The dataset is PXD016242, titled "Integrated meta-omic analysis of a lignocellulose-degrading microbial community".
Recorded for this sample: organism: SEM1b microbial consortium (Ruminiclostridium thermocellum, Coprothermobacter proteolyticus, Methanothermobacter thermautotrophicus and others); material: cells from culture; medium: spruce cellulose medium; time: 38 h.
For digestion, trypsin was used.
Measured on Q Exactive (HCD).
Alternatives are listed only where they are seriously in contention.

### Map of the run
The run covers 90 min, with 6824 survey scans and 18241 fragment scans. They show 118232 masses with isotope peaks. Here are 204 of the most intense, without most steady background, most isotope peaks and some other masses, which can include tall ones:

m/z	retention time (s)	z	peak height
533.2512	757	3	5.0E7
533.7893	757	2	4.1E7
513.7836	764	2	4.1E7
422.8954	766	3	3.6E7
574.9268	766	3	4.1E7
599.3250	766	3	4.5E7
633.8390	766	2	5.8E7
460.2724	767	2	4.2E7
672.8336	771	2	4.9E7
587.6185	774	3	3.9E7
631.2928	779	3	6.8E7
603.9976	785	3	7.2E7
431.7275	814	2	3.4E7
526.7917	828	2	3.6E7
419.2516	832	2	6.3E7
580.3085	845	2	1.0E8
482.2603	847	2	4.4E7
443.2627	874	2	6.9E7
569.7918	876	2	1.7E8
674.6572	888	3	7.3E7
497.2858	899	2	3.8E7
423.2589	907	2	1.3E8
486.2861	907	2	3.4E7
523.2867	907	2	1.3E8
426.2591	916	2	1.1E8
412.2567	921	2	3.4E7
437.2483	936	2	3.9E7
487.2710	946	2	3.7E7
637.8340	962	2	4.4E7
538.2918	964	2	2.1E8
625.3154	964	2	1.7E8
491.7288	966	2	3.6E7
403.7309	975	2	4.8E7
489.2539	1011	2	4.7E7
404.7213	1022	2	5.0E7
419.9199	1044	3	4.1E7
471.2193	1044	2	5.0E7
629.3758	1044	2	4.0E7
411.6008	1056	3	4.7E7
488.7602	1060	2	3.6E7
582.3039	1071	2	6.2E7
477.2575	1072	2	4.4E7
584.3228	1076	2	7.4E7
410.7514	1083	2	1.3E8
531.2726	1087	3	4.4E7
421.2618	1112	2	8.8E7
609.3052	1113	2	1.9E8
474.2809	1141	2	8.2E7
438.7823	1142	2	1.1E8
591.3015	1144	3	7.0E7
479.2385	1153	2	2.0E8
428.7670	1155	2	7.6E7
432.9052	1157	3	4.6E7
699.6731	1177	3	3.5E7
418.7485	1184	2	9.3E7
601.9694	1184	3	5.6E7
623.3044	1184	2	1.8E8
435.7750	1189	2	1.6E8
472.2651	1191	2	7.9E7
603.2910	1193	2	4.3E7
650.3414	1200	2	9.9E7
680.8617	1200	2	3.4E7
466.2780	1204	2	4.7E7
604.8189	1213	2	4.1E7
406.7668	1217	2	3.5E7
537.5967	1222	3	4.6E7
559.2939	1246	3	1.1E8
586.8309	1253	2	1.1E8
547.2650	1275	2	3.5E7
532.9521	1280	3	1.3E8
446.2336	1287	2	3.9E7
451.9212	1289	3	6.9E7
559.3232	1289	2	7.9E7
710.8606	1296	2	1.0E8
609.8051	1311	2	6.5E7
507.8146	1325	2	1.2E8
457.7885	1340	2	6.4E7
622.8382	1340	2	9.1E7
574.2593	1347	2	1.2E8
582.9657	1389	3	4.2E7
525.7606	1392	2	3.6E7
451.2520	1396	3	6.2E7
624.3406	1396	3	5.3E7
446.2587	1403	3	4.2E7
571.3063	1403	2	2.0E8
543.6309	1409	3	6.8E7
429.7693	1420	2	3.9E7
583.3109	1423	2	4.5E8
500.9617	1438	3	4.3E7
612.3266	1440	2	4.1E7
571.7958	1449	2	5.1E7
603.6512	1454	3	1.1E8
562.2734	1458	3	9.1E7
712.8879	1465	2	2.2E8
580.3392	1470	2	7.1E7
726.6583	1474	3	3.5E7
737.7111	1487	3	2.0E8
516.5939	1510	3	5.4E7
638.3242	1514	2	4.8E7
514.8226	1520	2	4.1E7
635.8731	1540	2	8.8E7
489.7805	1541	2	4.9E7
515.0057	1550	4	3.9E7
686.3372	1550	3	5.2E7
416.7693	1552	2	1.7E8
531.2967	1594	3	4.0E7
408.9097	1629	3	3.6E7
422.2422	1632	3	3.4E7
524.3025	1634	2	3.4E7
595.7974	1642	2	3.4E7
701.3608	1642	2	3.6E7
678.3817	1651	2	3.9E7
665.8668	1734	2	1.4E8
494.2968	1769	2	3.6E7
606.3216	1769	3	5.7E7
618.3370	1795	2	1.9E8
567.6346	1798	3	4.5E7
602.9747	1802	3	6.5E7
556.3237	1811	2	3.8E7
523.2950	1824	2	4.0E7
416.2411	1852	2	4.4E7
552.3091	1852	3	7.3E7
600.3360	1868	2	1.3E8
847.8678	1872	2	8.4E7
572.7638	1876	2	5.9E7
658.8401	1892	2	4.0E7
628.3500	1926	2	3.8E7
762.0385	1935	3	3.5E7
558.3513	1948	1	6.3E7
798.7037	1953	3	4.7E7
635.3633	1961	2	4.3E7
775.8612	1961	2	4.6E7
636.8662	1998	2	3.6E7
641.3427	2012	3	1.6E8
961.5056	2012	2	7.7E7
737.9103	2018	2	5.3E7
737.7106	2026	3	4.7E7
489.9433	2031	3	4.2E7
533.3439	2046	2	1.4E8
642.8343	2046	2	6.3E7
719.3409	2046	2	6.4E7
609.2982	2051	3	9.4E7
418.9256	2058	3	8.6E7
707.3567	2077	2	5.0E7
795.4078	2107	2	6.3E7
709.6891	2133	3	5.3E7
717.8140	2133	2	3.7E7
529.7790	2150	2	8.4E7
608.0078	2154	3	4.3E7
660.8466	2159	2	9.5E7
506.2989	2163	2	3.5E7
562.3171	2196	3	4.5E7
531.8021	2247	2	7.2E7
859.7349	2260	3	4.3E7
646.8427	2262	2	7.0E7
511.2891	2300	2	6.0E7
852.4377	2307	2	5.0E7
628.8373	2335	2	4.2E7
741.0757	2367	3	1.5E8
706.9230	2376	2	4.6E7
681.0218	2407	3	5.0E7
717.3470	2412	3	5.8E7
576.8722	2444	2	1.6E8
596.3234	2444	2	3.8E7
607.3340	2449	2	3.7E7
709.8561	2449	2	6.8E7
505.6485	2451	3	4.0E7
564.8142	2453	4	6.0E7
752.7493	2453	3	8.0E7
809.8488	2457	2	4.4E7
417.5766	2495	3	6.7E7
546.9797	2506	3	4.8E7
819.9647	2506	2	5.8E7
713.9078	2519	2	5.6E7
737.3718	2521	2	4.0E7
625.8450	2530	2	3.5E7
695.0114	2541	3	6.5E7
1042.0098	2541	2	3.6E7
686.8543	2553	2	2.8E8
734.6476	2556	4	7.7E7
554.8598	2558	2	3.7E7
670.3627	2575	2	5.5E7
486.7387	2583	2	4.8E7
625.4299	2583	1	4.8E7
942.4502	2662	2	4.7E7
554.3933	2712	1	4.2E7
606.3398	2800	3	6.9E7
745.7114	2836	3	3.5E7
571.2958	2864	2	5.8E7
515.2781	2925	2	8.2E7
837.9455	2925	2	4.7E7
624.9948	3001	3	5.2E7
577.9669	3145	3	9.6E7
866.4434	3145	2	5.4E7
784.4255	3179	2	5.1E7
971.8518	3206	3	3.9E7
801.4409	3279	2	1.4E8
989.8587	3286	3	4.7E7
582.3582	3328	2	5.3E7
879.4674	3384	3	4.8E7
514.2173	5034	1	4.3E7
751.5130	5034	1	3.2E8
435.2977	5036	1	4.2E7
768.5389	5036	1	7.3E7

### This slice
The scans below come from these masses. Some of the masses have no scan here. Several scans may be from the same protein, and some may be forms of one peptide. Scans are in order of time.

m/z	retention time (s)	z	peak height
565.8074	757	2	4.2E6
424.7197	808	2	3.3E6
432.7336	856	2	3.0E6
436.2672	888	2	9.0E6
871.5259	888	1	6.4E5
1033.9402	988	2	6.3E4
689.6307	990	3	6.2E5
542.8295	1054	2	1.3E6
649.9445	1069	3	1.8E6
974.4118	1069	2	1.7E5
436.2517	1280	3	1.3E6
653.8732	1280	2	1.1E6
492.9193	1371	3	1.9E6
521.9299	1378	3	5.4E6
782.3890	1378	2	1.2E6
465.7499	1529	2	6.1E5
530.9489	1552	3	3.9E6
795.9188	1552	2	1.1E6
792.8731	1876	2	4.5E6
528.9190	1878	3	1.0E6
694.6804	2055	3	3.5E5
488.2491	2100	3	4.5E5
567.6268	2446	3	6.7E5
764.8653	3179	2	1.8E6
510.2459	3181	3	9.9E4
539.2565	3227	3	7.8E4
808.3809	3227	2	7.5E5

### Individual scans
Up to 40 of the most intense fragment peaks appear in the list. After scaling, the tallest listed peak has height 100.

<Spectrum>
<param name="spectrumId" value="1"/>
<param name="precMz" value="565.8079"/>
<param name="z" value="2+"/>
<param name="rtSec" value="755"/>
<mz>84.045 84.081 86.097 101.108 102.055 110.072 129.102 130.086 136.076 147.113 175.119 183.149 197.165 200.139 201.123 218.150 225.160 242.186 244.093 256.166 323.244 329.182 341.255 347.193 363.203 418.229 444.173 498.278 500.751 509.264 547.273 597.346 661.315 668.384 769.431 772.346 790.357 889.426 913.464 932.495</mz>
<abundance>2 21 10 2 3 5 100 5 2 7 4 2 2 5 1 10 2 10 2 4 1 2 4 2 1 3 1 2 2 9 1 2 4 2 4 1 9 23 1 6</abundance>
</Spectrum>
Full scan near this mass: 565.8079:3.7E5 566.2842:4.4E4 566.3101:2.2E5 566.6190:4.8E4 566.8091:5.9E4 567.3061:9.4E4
Candidates:
  LKVENEAEAK: 0.99
Explained peaks: 84.045 [E-H2O immonium], 84.081 [K-NH3 immonium], 86.097 [L/I immonium], 101.108 [K immonium], 102.055 [E immonium], 129.102 [y1-H2O], 130.086 [y1-NH3], 147.113 [y1], 200.139 [y2-H2O], 201.123 [y2-NH3], 218.150 [y2], 225.160 [b2-NH3], 242.186 [b2], 323.244 [b3-H2O], 329.182 [y3-H2O], 341.255 [b3], 347.193 [y3], 418.229 [y4], 444.173 [internal ENEA], 500.751 [y9-NH3++], 509.264 [y9++], 547.273 [y5], 661.315 [y6], 772.346 [y7-H2O], 790.357 [y7], 889.426 [y8], 913.464 [b8]

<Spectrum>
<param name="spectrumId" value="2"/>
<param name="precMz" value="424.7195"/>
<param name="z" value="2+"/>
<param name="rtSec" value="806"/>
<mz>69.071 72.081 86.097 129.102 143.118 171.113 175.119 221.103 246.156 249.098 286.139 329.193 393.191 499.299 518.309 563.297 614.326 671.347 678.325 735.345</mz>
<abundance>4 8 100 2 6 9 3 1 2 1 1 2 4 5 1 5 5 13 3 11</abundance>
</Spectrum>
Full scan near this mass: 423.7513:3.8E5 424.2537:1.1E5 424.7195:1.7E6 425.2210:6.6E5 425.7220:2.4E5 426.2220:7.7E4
Candidates:
  IGDGIM[Oxidation]AR: 0.99
Explained peaks: 86.097 [L/I immonium], 143.118 [a2], 171.113 [b2], 175.119 [y1], 246.156 [y2], 286.139 [b3], 329.193 [y3-CH4SO], 393.191 [y3], 499.299 [y5-CH4SO], 563.297 [y5], 614.326 [y6-CH4SO], 671.347 [y7-CH4SO], 678.325 [y6], 735.345 [y7]

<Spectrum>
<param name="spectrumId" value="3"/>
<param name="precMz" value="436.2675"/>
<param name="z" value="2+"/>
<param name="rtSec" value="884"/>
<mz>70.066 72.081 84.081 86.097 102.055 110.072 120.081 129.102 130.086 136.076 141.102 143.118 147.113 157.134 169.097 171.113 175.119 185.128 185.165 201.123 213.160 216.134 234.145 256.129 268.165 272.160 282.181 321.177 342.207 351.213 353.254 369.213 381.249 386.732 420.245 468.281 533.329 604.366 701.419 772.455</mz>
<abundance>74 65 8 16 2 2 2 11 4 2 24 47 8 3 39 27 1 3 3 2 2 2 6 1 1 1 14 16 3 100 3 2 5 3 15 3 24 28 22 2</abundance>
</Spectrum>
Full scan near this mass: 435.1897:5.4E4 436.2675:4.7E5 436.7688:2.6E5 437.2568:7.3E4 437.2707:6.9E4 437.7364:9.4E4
Candidates:
  VAPAIVSSK: 0.99
Explained peaks: 70.066 [P immonium], 72.081 [V immonium], 84.081 [K-NH3 immonium], 86.097 [L/I immonium], 129.102 [y1-H2O], 130.086 [y1-NH3], 141.102 [internal AP-CO], 143.118 [a2], 147.113 [y1], 157.134 [internal AI-CO], 169.097 [internal AP], 171.113 [b2], 185.128 [internal AI], 185.165 [internal IV-CO], 213.160 [internal IV], 216.134 [y2-H2O], 234.145 [y2], 268.165 [b3], 282.181 [internal PAI], 321.177 [y3], 342.207 [y7-H2O++], 351.213 [y7++], 381.249 [internal PAIV], 386.732 [y8++], 420.245 [y4], 468.281 [internal PAIVS], 533.329 [y5], 604.366 [y6], 701.419 [y7], 772.455 [y8]

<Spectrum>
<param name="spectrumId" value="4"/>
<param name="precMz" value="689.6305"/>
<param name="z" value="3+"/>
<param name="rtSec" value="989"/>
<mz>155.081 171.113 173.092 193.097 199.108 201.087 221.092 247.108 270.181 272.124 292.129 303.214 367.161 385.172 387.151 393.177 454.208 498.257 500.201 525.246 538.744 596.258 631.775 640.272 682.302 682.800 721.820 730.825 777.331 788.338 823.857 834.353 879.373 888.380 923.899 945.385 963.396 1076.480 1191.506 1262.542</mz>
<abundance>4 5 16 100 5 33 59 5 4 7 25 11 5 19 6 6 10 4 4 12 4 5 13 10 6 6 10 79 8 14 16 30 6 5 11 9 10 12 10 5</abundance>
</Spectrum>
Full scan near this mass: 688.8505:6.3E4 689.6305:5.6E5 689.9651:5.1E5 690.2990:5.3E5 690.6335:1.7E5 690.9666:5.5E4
Candidates:
  GYAEADPTADIEGHDAC[Trioxidation]RK: 0.90
Explained peaks: 155.081 [internal TA-H2O], 171.113 [internal PT-CO], 173.092 [internal TA], 193.097 [a2], 199.108 [internal PT], 201.087 [internal AE], 221.092 [b2], 272.124 [internal AEA], 292.129 [b3], 303.214 [y2], 385.172 [internal ADPT], 387.151 [internal AEAD], 454.208 [y3], 498.257 [internal PTADI], 525.246 [y4], 538.744 [y9++], 596.258 [y10++], 631.775 [y11++], 640.272 [y5], 682.302 [y12++], 682.800 [y12++ iso1], 721.820 [y13-H2O++], 730.825 [y13++], 777.331 [y6], 788.338 [y14++], 823.857 [y15++], 834.353 [y7], 879.373 [y16-H2O++], 888.380 [y16++], 923.899 [y17++], 945.385 [y8-H2O], 963.396 [y8], 1076.480 [y9], 1191.506 [y10], 1262.542 [y11]

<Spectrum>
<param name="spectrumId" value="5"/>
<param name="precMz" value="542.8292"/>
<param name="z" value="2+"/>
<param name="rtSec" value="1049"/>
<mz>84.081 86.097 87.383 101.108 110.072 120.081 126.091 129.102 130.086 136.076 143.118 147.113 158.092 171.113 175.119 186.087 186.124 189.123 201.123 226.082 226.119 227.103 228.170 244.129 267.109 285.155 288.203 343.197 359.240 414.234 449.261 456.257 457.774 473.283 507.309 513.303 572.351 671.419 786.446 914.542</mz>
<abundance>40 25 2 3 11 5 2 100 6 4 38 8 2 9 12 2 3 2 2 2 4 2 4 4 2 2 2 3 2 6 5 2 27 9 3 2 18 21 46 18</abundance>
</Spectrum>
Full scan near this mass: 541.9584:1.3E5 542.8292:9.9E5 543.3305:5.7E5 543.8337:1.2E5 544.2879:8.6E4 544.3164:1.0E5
Candidates:
  AVKDVVNAIR: 0.99
Explained peaks: 84.081 [K-NH3 immonium], 86.097 [L/I immonium], 101.108 [K immonium], 143.118 [a2], 158.092 [y1-NH3], 171.113 [b2], 175.119 [y1], 186.087 [internal NA], 228.170 [internal VK], 244.129 [internal KD], 285.155 [internal VNA], 288.203 [y2], 343.197 [internal VKD], 359.240 [y3], 414.234 [b4], 449.261 [y8-NH3++], 456.257 [y4-NH3], 457.774 [y8++], 473.283 [y4], 507.309 [y9++], 513.303 [b5], 572.351 [y5], 671.419 [y6], 786.446 [y7], 914.542 [y8]

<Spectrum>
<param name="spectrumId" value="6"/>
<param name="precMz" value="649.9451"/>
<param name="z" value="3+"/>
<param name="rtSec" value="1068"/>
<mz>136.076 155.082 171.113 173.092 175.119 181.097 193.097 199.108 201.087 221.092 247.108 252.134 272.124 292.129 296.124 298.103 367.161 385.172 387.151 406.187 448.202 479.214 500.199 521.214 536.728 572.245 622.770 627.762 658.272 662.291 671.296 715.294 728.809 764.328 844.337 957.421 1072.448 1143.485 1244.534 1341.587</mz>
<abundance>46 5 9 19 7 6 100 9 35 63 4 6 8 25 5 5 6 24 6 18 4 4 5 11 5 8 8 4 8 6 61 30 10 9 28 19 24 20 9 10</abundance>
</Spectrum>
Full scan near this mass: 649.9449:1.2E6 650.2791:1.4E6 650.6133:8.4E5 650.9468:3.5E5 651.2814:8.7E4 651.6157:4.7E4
Against scan 4, this peptide measures about 119.06 Da lighter. Shared peaks include that scan's b2 and b3. Shifted by that mass: scan 4's y4 to 406.187 (y3 here), y5 to 521.214 (y4 here), y6 to 658.272 (y5 here), y7 to 715.294 (y6 here), y8 to 844.337 (y7 here).
Candidates:
  GYAEADPTADIEGHDAC[Carbamidomethyl]R: 0.99
Explained peaks: 136.076 [Y immonium], 155.082 [internal TA-H2O], 171.113 [internal PT-CO], 173.092 [internal TA], 175.119 [y1], 181.097 [internal PT-H2O], 193.097 [a2], 199.108 [internal PT], 201.087 [internal AE], 221.092 [b2], 272.124 [internal AEA], 292.129 [b3], 385.172 [internal ADPT], 387.151 [internal AEAD], 406.187 [y3], 479.214 [y8++], 521.214 [y4], 536.728 [y9++], 572.245 [y10++], 622.770 [y11++], 658.272 [y5], 662.291 [y12-H2O++], 671.296 [y12++], 715.294 [y6], 728.809 [y13++], 764.328 [y14++], 844.337 [y7], 957.421 [y8], 1072.448 [y9], 1143.485 [y10], 1244.534 [y11], 1341.587 [y12]

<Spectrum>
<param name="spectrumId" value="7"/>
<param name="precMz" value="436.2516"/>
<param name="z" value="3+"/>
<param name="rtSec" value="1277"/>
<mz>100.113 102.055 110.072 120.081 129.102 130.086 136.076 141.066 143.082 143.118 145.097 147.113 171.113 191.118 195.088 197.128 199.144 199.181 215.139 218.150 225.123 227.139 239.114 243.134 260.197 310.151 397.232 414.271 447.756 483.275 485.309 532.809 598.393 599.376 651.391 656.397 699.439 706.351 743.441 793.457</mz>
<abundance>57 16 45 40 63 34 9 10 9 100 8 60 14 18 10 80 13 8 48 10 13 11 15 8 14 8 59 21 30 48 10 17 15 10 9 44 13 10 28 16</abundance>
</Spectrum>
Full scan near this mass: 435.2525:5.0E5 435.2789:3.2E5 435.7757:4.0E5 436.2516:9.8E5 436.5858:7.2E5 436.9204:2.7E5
Candidates:
  ELVATHGPELLK: 0.99
Explained peaks: 102.055 [a1], 110.072 [H immonium], 129.102 [y1-H2O], 130.086 [y1-NH3], 143.118 [internal VA-CO], 147.113 [y1], 171.113 [internal VA], 195.088 [internal HG], 215.139 [a2], 225.123 [b2-H2O], 239.114 [internal TH], 243.134 [b2], 260.197 [y2], 310.151 [internal ATH], 397.232 [y7++], 447.756 [y8++], 483.275 [y9++], 532.809 [y10++], 599.376 [y5], 656.397 [y6], 793.457 [y7]

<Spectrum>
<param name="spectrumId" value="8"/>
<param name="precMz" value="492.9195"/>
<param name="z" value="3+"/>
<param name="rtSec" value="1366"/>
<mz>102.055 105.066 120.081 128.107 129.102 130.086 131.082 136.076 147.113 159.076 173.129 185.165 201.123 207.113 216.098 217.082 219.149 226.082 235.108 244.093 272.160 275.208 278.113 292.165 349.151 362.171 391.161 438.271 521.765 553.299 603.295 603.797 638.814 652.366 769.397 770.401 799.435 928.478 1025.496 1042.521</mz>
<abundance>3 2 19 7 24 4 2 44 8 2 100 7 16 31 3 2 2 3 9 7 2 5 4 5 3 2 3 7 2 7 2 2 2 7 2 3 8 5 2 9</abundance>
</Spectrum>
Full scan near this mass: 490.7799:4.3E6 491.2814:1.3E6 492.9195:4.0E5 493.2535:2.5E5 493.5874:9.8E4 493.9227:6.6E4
Candidates:
  SIAYNEFVDYKK: 0.99
Explained peaks: 102.055 [E immonium], 120.081 [F immonium], 129.102 [y1-H2O], 130.086 [y1-NH3], 136.076 [Y immonium], 147.113 [y1], 173.129 [a2], 201.123 [b2], 207.113 [internal AY-CO], 216.098 [internal NE-CO], 226.082 [internal NE-H2O], 235.108 [internal AY], 244.093 [internal NE], 272.160 [b3], 275.208 [y2], 278.113 [internal YN], 292.165 [internal YK], 349.151 [internal AYN], 362.171 [internal FVD], 391.161 [internal NEF], 438.271 [y3], 521.765 [y8++], 553.299 [y4], 603.295 [y9++], 603.797 [y9++ iso1], 638.814 [y10++], 652.366 [y5], 799.435 [y6], 928.478 [y7], 1025.496 [y8-NH3], 1042.521 [y8]

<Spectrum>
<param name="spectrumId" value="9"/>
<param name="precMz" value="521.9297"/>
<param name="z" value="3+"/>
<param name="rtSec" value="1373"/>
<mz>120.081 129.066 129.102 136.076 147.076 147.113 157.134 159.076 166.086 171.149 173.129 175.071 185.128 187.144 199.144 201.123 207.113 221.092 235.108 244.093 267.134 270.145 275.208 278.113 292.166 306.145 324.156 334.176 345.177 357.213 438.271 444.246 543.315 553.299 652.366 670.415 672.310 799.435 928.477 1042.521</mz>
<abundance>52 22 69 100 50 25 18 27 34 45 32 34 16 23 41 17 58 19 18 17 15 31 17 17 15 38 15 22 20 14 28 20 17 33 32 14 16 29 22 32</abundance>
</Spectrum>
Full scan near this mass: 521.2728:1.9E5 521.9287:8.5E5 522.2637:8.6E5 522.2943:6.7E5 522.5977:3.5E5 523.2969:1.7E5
Relative to scan 8, the neutral mass is about 87.03 Da heavier. Shared peaks include that scan's y1, y2, y3, y4, y5, y6, y7 and y8.
Candidates:
  SSIAYNEFVDYKK: 0.99
Explained peaks: 120.081 [F immonium], 129.102 [y1-H2O], 136.076 [Y immonium], 147.076 [a2], 147.113 [y1], 157.134 [internal IA-CO], 173.129 [internal SI-CO], 175.071 [b2], 185.128 [internal IA], 201.123 [internal SI], 207.113 [internal AY-CO], 235.108 [internal AY], 244.093 [internal NE], 270.145 [b3-H2O], 275.208 [y2], 278.113 [internal YN], 292.166 [internal YK], 438.271 [y3], 553.299 [y4], 652.366 [y5], 799.435 [y6], 928.477 [y7], 1042.521 [y8]

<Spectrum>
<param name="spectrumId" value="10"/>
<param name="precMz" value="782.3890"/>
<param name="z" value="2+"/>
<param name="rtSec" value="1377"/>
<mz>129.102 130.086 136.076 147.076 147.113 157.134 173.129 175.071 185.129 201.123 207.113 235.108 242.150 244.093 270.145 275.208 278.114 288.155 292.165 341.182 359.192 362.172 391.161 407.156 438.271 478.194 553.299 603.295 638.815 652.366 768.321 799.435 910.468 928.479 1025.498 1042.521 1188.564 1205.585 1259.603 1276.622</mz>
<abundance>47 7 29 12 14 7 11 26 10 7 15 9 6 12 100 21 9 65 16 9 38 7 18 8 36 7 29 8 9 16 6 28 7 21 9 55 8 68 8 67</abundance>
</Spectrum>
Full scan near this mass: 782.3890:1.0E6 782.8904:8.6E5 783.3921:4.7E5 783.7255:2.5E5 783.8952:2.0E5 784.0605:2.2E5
The same neutral mass as scan 9, in a different charge state and at about the same time. Recurring here: scan 9's y1, y2, y3, y4, y5, y6, y7 and y8.
Candidates:
  SSIAYNEFVDYKK: 0.99
Explained peaks: 129.102 [y1-H2O], 130.086 [y1-NH3], 136.076 [Y immonium], 147.076 [a2], 147.113 [y1], 157.134 [internal IA-CO], 173.129 [internal SI-CO], 175.071 [b2], 185.129 [internal IA], 201.123 [internal SI], 207.113 [internal AY-CO], 235.108 [internal AY], 244.093 [internal NE], 270.145 [b3-H2O], 275.208 [y2], 278.114 [internal YN], 288.155 [b3], 292.165 [internal YK], 341.182 [b4-H2O], 359.192 [b4], 362.172 [internal FVD], 391.161 [internal NEF], 407.156 [internal YNE], 438.271 [y3], 478.194 [internal AYNE], 553.299 [y4], 603.295 [y9++], 638.815 [y10++], 652.366 [y5], 799.435 [y6], 910.468 [y7-H2O], 928.479 [y7], 1025.498 [y8-NH3], 1042.521 [y8], 1188.564 [y9-NH3], 1205.585 [y9], 1259.603 [y10-NH3], 1276.622 [y10]

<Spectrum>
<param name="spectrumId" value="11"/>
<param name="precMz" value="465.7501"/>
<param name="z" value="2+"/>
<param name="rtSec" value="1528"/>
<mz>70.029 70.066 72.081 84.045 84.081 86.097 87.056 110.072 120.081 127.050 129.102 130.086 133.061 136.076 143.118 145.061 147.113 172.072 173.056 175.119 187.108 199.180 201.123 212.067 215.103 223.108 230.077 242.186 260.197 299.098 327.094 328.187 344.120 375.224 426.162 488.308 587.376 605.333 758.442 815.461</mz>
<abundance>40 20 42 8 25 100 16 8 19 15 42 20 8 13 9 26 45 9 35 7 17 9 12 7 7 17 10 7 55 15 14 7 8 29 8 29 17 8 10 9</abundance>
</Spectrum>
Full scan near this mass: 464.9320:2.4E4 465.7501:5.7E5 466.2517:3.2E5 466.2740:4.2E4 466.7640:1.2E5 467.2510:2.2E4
Candidates:
  DGGNVIDLK: 0.99
Explained peaks: 72.081 [V immonium], 84.081 [K-NH3 immonium], 86.097 [L/I immonium], 87.056 [N immonium], 129.102 [y1-H2O], 130.086 [y1-NH3], 145.061 [a2], 147.113 [y1], 172.072 [internal GN], 173.056 [b2], 212.067 [b3-H2O], 230.077 [b3], 242.186 [y2-H2O], 260.197 [y2], 327.094 [b4-NH3], 328.187 [internal VID], 344.120 [b4], 375.224 [y3], 426.162 [b5-NH3], 488.308 [y4], 587.376 [y5], 758.442 [y7], 815.461 [y8]

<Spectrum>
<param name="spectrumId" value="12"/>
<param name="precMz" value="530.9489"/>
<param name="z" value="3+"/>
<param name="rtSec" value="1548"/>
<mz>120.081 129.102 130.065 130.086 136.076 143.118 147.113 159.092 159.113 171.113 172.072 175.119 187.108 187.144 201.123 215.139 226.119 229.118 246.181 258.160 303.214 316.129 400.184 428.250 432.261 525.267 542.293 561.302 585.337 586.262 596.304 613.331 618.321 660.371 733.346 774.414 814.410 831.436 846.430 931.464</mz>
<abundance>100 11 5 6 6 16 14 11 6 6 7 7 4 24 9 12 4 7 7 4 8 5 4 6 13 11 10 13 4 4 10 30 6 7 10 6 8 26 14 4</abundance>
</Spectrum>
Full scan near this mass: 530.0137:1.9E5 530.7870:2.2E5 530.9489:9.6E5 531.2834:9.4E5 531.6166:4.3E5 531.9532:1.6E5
Candidates:
  KAVENAFGNVEWVK: 0.99
Explained peaks: 120.081 [F immonium], 129.102 [y1-H2O], 130.086 [y1-NH3], 143.118 [internal AV-CO], 147.113 [y1], 159.092 [W immonium], 171.113 [internal AV], 172.072 [internal GN], 201.123 [internal VE-CO], 229.118 [internal VE], 246.181 [y2], 316.129 [internal EW], 400.184 [internal GNVE], 428.250 [b4], 432.261 [y3], 542.293 [b5], 561.302 [y4], 585.337 [a6], 596.304 [b6-NH3], 613.331 [b6], 660.371 [y5], 774.414 [y6], 814.410 [y7-NH3], 831.436 [y7], 931.464 [b9]

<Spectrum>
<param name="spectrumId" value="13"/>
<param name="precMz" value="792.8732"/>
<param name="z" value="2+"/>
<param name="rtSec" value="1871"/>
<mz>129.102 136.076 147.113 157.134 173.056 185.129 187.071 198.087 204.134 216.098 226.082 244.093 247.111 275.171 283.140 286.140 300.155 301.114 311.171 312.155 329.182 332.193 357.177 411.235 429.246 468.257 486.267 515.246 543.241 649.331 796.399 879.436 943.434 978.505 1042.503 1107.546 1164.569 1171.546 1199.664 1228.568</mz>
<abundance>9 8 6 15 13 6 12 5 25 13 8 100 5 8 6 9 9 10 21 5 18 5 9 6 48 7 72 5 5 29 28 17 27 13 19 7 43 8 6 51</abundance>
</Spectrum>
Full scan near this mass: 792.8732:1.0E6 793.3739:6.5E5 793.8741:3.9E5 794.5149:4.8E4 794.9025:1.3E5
Candidates:
  GDAIGEVM[Oxidation]FYGPGAGK: 0.99
Explained peaks: 129.102 [y1-H2O], 136.076 [Y immonium], 147.113 [y1], 157.134 [internal AI-CO], 173.056 [b2], 185.129 [internal AI], 187.071 [internal DA], 204.134 [y2], 216.098 [a3], 226.082 [b3-H2O], 244.093 [b3], 247.111 [internal VM[Oxidation]], 275.171 [y3], 283.140 [internal GPGA], 286.140 [internal GEV], 300.155 [internal DAI], 329.182 [a4], 332.193 [y4], 357.177 [b4], 429.246 [y5], 486.267 [y6], 515.246 [a6], 543.241 [b6], 649.331 [y7], 796.399 [y8], 879.436 [y9-CH4SO], 943.434 [y9], 978.505 [y10-CH4SO], 1042.503 [y10], 1107.546 [y11-CH4SO], 1164.569 [y12-CH4SO], 1171.546 [y11], 1228.568 [y12]

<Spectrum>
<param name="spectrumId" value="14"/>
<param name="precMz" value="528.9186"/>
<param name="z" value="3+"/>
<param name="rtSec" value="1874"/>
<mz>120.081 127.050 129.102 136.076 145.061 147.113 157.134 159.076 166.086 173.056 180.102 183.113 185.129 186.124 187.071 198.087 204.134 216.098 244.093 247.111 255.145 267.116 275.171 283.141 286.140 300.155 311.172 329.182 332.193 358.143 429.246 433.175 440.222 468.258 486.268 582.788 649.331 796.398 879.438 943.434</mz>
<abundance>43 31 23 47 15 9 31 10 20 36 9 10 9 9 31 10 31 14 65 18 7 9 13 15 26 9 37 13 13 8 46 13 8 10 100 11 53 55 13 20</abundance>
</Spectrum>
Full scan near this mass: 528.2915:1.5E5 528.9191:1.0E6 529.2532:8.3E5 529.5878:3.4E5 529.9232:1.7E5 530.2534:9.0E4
Same neutral mass as scan 13, at another charge and at about the same time. Recurring here: scan 13's y2, y3, y4, y5, y6, y7, y8 and y9.
Candidates:
  GDAIGEVM[Oxidation]FYGPGAGK: 0.99
Explained peaks: 120.081 [F immonium], 129.102 [y1-H2O], 136.076 [Y immonium], 145.061 [a2], 147.113 [y1], 157.134 [internal AI-CO], 159.076 [internal DA-CO], 173.056 [b2], 185.129 [internal AI], 186.124 [y2-H2O], 187.071 [internal DA], 204.134 [y2], 216.098 [a3], 244.093 [b3], 247.111 [internal VM[Oxidation]], 275.171 [y3], 283.141 [internal GPGA], 286.140 [internal GEV], 300.155 [internal DAI], 332.193 [y4], 429.246 [y5], 433.175 [internal GEVM[Oxidation]], 486.268 [y6], 649.331 [y7], 796.398 [y8], 879.438 [y9-CH4SO], 943.434 [y9]

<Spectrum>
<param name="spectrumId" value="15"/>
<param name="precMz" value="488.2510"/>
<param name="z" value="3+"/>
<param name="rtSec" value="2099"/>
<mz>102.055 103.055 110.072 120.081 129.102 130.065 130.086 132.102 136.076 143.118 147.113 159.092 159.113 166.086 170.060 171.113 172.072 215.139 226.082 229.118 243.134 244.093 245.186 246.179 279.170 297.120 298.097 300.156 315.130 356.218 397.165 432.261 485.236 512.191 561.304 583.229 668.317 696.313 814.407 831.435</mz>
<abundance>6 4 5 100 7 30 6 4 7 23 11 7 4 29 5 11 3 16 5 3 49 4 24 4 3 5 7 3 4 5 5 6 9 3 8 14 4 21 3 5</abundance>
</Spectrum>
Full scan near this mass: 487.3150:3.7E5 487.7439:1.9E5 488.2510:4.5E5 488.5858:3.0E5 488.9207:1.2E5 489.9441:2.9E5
Compared with scan 12, the neutral mass is about 128.09 Da lighter. Shared peaks include scan 12's y1, y2, y3, y4 and y7. Shifted by that mass: scan 12's b4 to 300.156 (b3 here), b6 to 485.236 (b5 here).
Candidates:
  AVENAFGNVEWVK: 0.99
Explained peaks: 102.055 [E immonium], 120.081 [F immonium], 129.102 [y1-H2O], 130.086 [y1-NH3], 143.118 [a2], 147.113 [y1], 159.092 [W immonium], 171.113 [b2], 172.072 [internal GN], 226.082 [internal EN-H2O], 229.118 [internal VE], 244.093 [internal EN], 246.179 [y2], 297.120 [internal ENA-H2O], 300.156 [b3], 315.130 [internal ENA], 432.261 [y3], 485.236 [b5], 561.304 [y4], 814.407 [y7-NH3], 831.435 [y7]

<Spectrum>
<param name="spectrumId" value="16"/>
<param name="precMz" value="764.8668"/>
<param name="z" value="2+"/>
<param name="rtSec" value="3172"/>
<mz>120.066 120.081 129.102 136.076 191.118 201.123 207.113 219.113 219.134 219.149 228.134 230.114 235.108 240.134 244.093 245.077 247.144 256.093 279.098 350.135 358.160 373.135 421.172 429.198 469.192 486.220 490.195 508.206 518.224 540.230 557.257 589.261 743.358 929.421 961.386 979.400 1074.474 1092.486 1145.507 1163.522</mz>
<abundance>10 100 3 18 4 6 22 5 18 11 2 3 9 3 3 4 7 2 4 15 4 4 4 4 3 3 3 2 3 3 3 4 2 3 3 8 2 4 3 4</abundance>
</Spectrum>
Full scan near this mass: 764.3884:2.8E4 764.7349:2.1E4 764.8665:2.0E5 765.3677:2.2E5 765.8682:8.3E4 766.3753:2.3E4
Candidates:
  AYDASVQDELAFVT: 0.99
Explained peaks: 120.066 [y1], 120.081 [F immonium], 136.076 [Y immonium], 191.118 [internal AF-CO], 201.123 [y2-H2O], 207.113 [a2], 219.113 [internal AF], 219.134 [y2], 219.149 [internal FV-CO], 228.134 [internal VQ], 235.108 [b2], 244.093 [internal QD], 245.077 [internal DE], 247.144 [internal FV], 279.098 [internal YD], 350.135 [b3], 358.160 [internal DEL], 373.135 [internal QDE], 421.172 [b4], 429.198 [internal DELA], 486.220 [internal QDEL], 490.195 [b5-H2O], 508.206 [b5], 589.261 [b6-H2O], 961.386 [b9-H2O], 979.400 [b9], 1074.474 [b10-H2O], 1092.486 [b10], 1145.507 [b11-H2O], 1163.522 [b11]

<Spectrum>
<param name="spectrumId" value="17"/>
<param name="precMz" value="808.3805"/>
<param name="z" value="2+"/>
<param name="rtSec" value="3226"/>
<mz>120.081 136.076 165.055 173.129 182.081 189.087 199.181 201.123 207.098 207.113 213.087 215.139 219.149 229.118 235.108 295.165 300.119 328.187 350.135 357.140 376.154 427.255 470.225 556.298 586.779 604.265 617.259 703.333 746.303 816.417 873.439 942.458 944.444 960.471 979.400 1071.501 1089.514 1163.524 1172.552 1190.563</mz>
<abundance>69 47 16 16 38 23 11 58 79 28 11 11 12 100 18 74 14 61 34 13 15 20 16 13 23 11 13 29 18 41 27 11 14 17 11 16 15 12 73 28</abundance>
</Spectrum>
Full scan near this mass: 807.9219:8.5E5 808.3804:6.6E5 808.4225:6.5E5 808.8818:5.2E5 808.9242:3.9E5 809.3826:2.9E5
Against scan 16, the neutral mass is about 87.03 Da heavier. Shared peaks include that scan's b2, b3, b9 and b11. Shifted by that mass: that scan's y1 to 207.098 (y2 here).
Candidates:
  AYDASVQDELAFVTS: 0.85
Explained peaks: 120.081 [F immonium], 136.076 [Y immonium], 189.087 [y2-H2O], 207.098 [y2], 207.113 [a2], 235.108 [b2], 350.135 [b3], 979.400 [b9], 1163.524 [b11]

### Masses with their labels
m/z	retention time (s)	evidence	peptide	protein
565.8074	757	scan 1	LKVENEAEAK	Homoserine dehydrogenase (A3DF79)
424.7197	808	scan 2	IGDGIM[Oxidation]AR	Homoserine dehydrogenase (A3DF79)
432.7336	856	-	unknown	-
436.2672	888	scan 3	VAPAIVSSK	Homoserine dehydrogenase (A3DF79)
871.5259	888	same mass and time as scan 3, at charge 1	VAPAIVSSK	Homoserine dehydrogenase (A3DF79)
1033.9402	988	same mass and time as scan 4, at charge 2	GYAEADPTADIEGHDAC[Trioxidation]RK	Homoserine dehydrogenase (A3DF79)
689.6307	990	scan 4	GYAEADPTADIEGHDAC[Trioxidation]RK	Homoserine dehydrogenase (A3DF79)
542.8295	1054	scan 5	AVKDVVNAIR	Homoserine dehydrogenase (A3DF79)
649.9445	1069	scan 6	GYAEADPTADIEGHDAC[Carbamidomethyl]R	Homoserine dehydrogenase (A3DF79)
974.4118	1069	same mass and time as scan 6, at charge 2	GYAEADPTADIEGHDAC[Carbamidomethyl]R	Homoserine dehydrogenase (A3DF79)
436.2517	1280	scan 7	ELVATHGPELLK	Homoserine dehydrogenase (A3DF79)
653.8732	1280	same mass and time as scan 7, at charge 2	ELVATHGPELLK	Homoserine dehydrogenase (A3DF79)
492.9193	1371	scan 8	SIAYNEFVDYKK	Homoserine dehydrogenase (A3DF79)
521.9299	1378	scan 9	SSIAYNEFVDYKK	Homoserine dehydrogenase (A3DF79)
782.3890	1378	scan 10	SSIAYNEFVDYKK	Homoserine dehydrogenase (A3DF79)
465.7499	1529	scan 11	DGGNVIDLK	Homoserine dehydrogenase (A3DF79)
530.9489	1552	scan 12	KAVENAFGNVEWVK	Homoserine dehydrogenase (A3DF79)
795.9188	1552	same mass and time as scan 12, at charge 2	KAVENAFGNVEWVK	Homoserine dehydrogenase (A3DF79)
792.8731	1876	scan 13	GDAIGEVM[Oxidation]FYGPGAGK	Homoserine dehydrogenase (A3DF79)
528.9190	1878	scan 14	GDAIGEVM[Oxidation]FYGPGAGK	Homoserine dehydrogenase (A3DF79)
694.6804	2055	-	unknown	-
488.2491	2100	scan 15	AVENAFGNVEWVK	Homoserine dehydrogenase (A3DF79)
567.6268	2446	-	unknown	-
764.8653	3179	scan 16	AYDASVQDELAFVT	Homoserine dehydrogenase (A3DF79)
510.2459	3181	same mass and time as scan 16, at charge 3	AYDASVQDELAFVT	Homoserine dehydrogenase (A3DF79)
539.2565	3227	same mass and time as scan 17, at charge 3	AYDASVQDELAFVTS	Homoserine dehydrogenase (A3DF79)
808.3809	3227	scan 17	AYDASVQDELAFVTS	Homoserine dehydrogenase (A3DF79)

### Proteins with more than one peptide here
- Scans 1, 2, 3, 4, 5, 6, 7, 8, 9, 10, 11, 12, 13, 14, 15, 16 and 17: 15 peptides of Homoserine dehydrogenase (Cthe_1376, A3DF79, Acetivibrio thermocellus). These scans cover residues 101-112, 182-200, 205-217, 250-266, 283-298, 328-336, 346-384 and 403-412 of its 415 residues.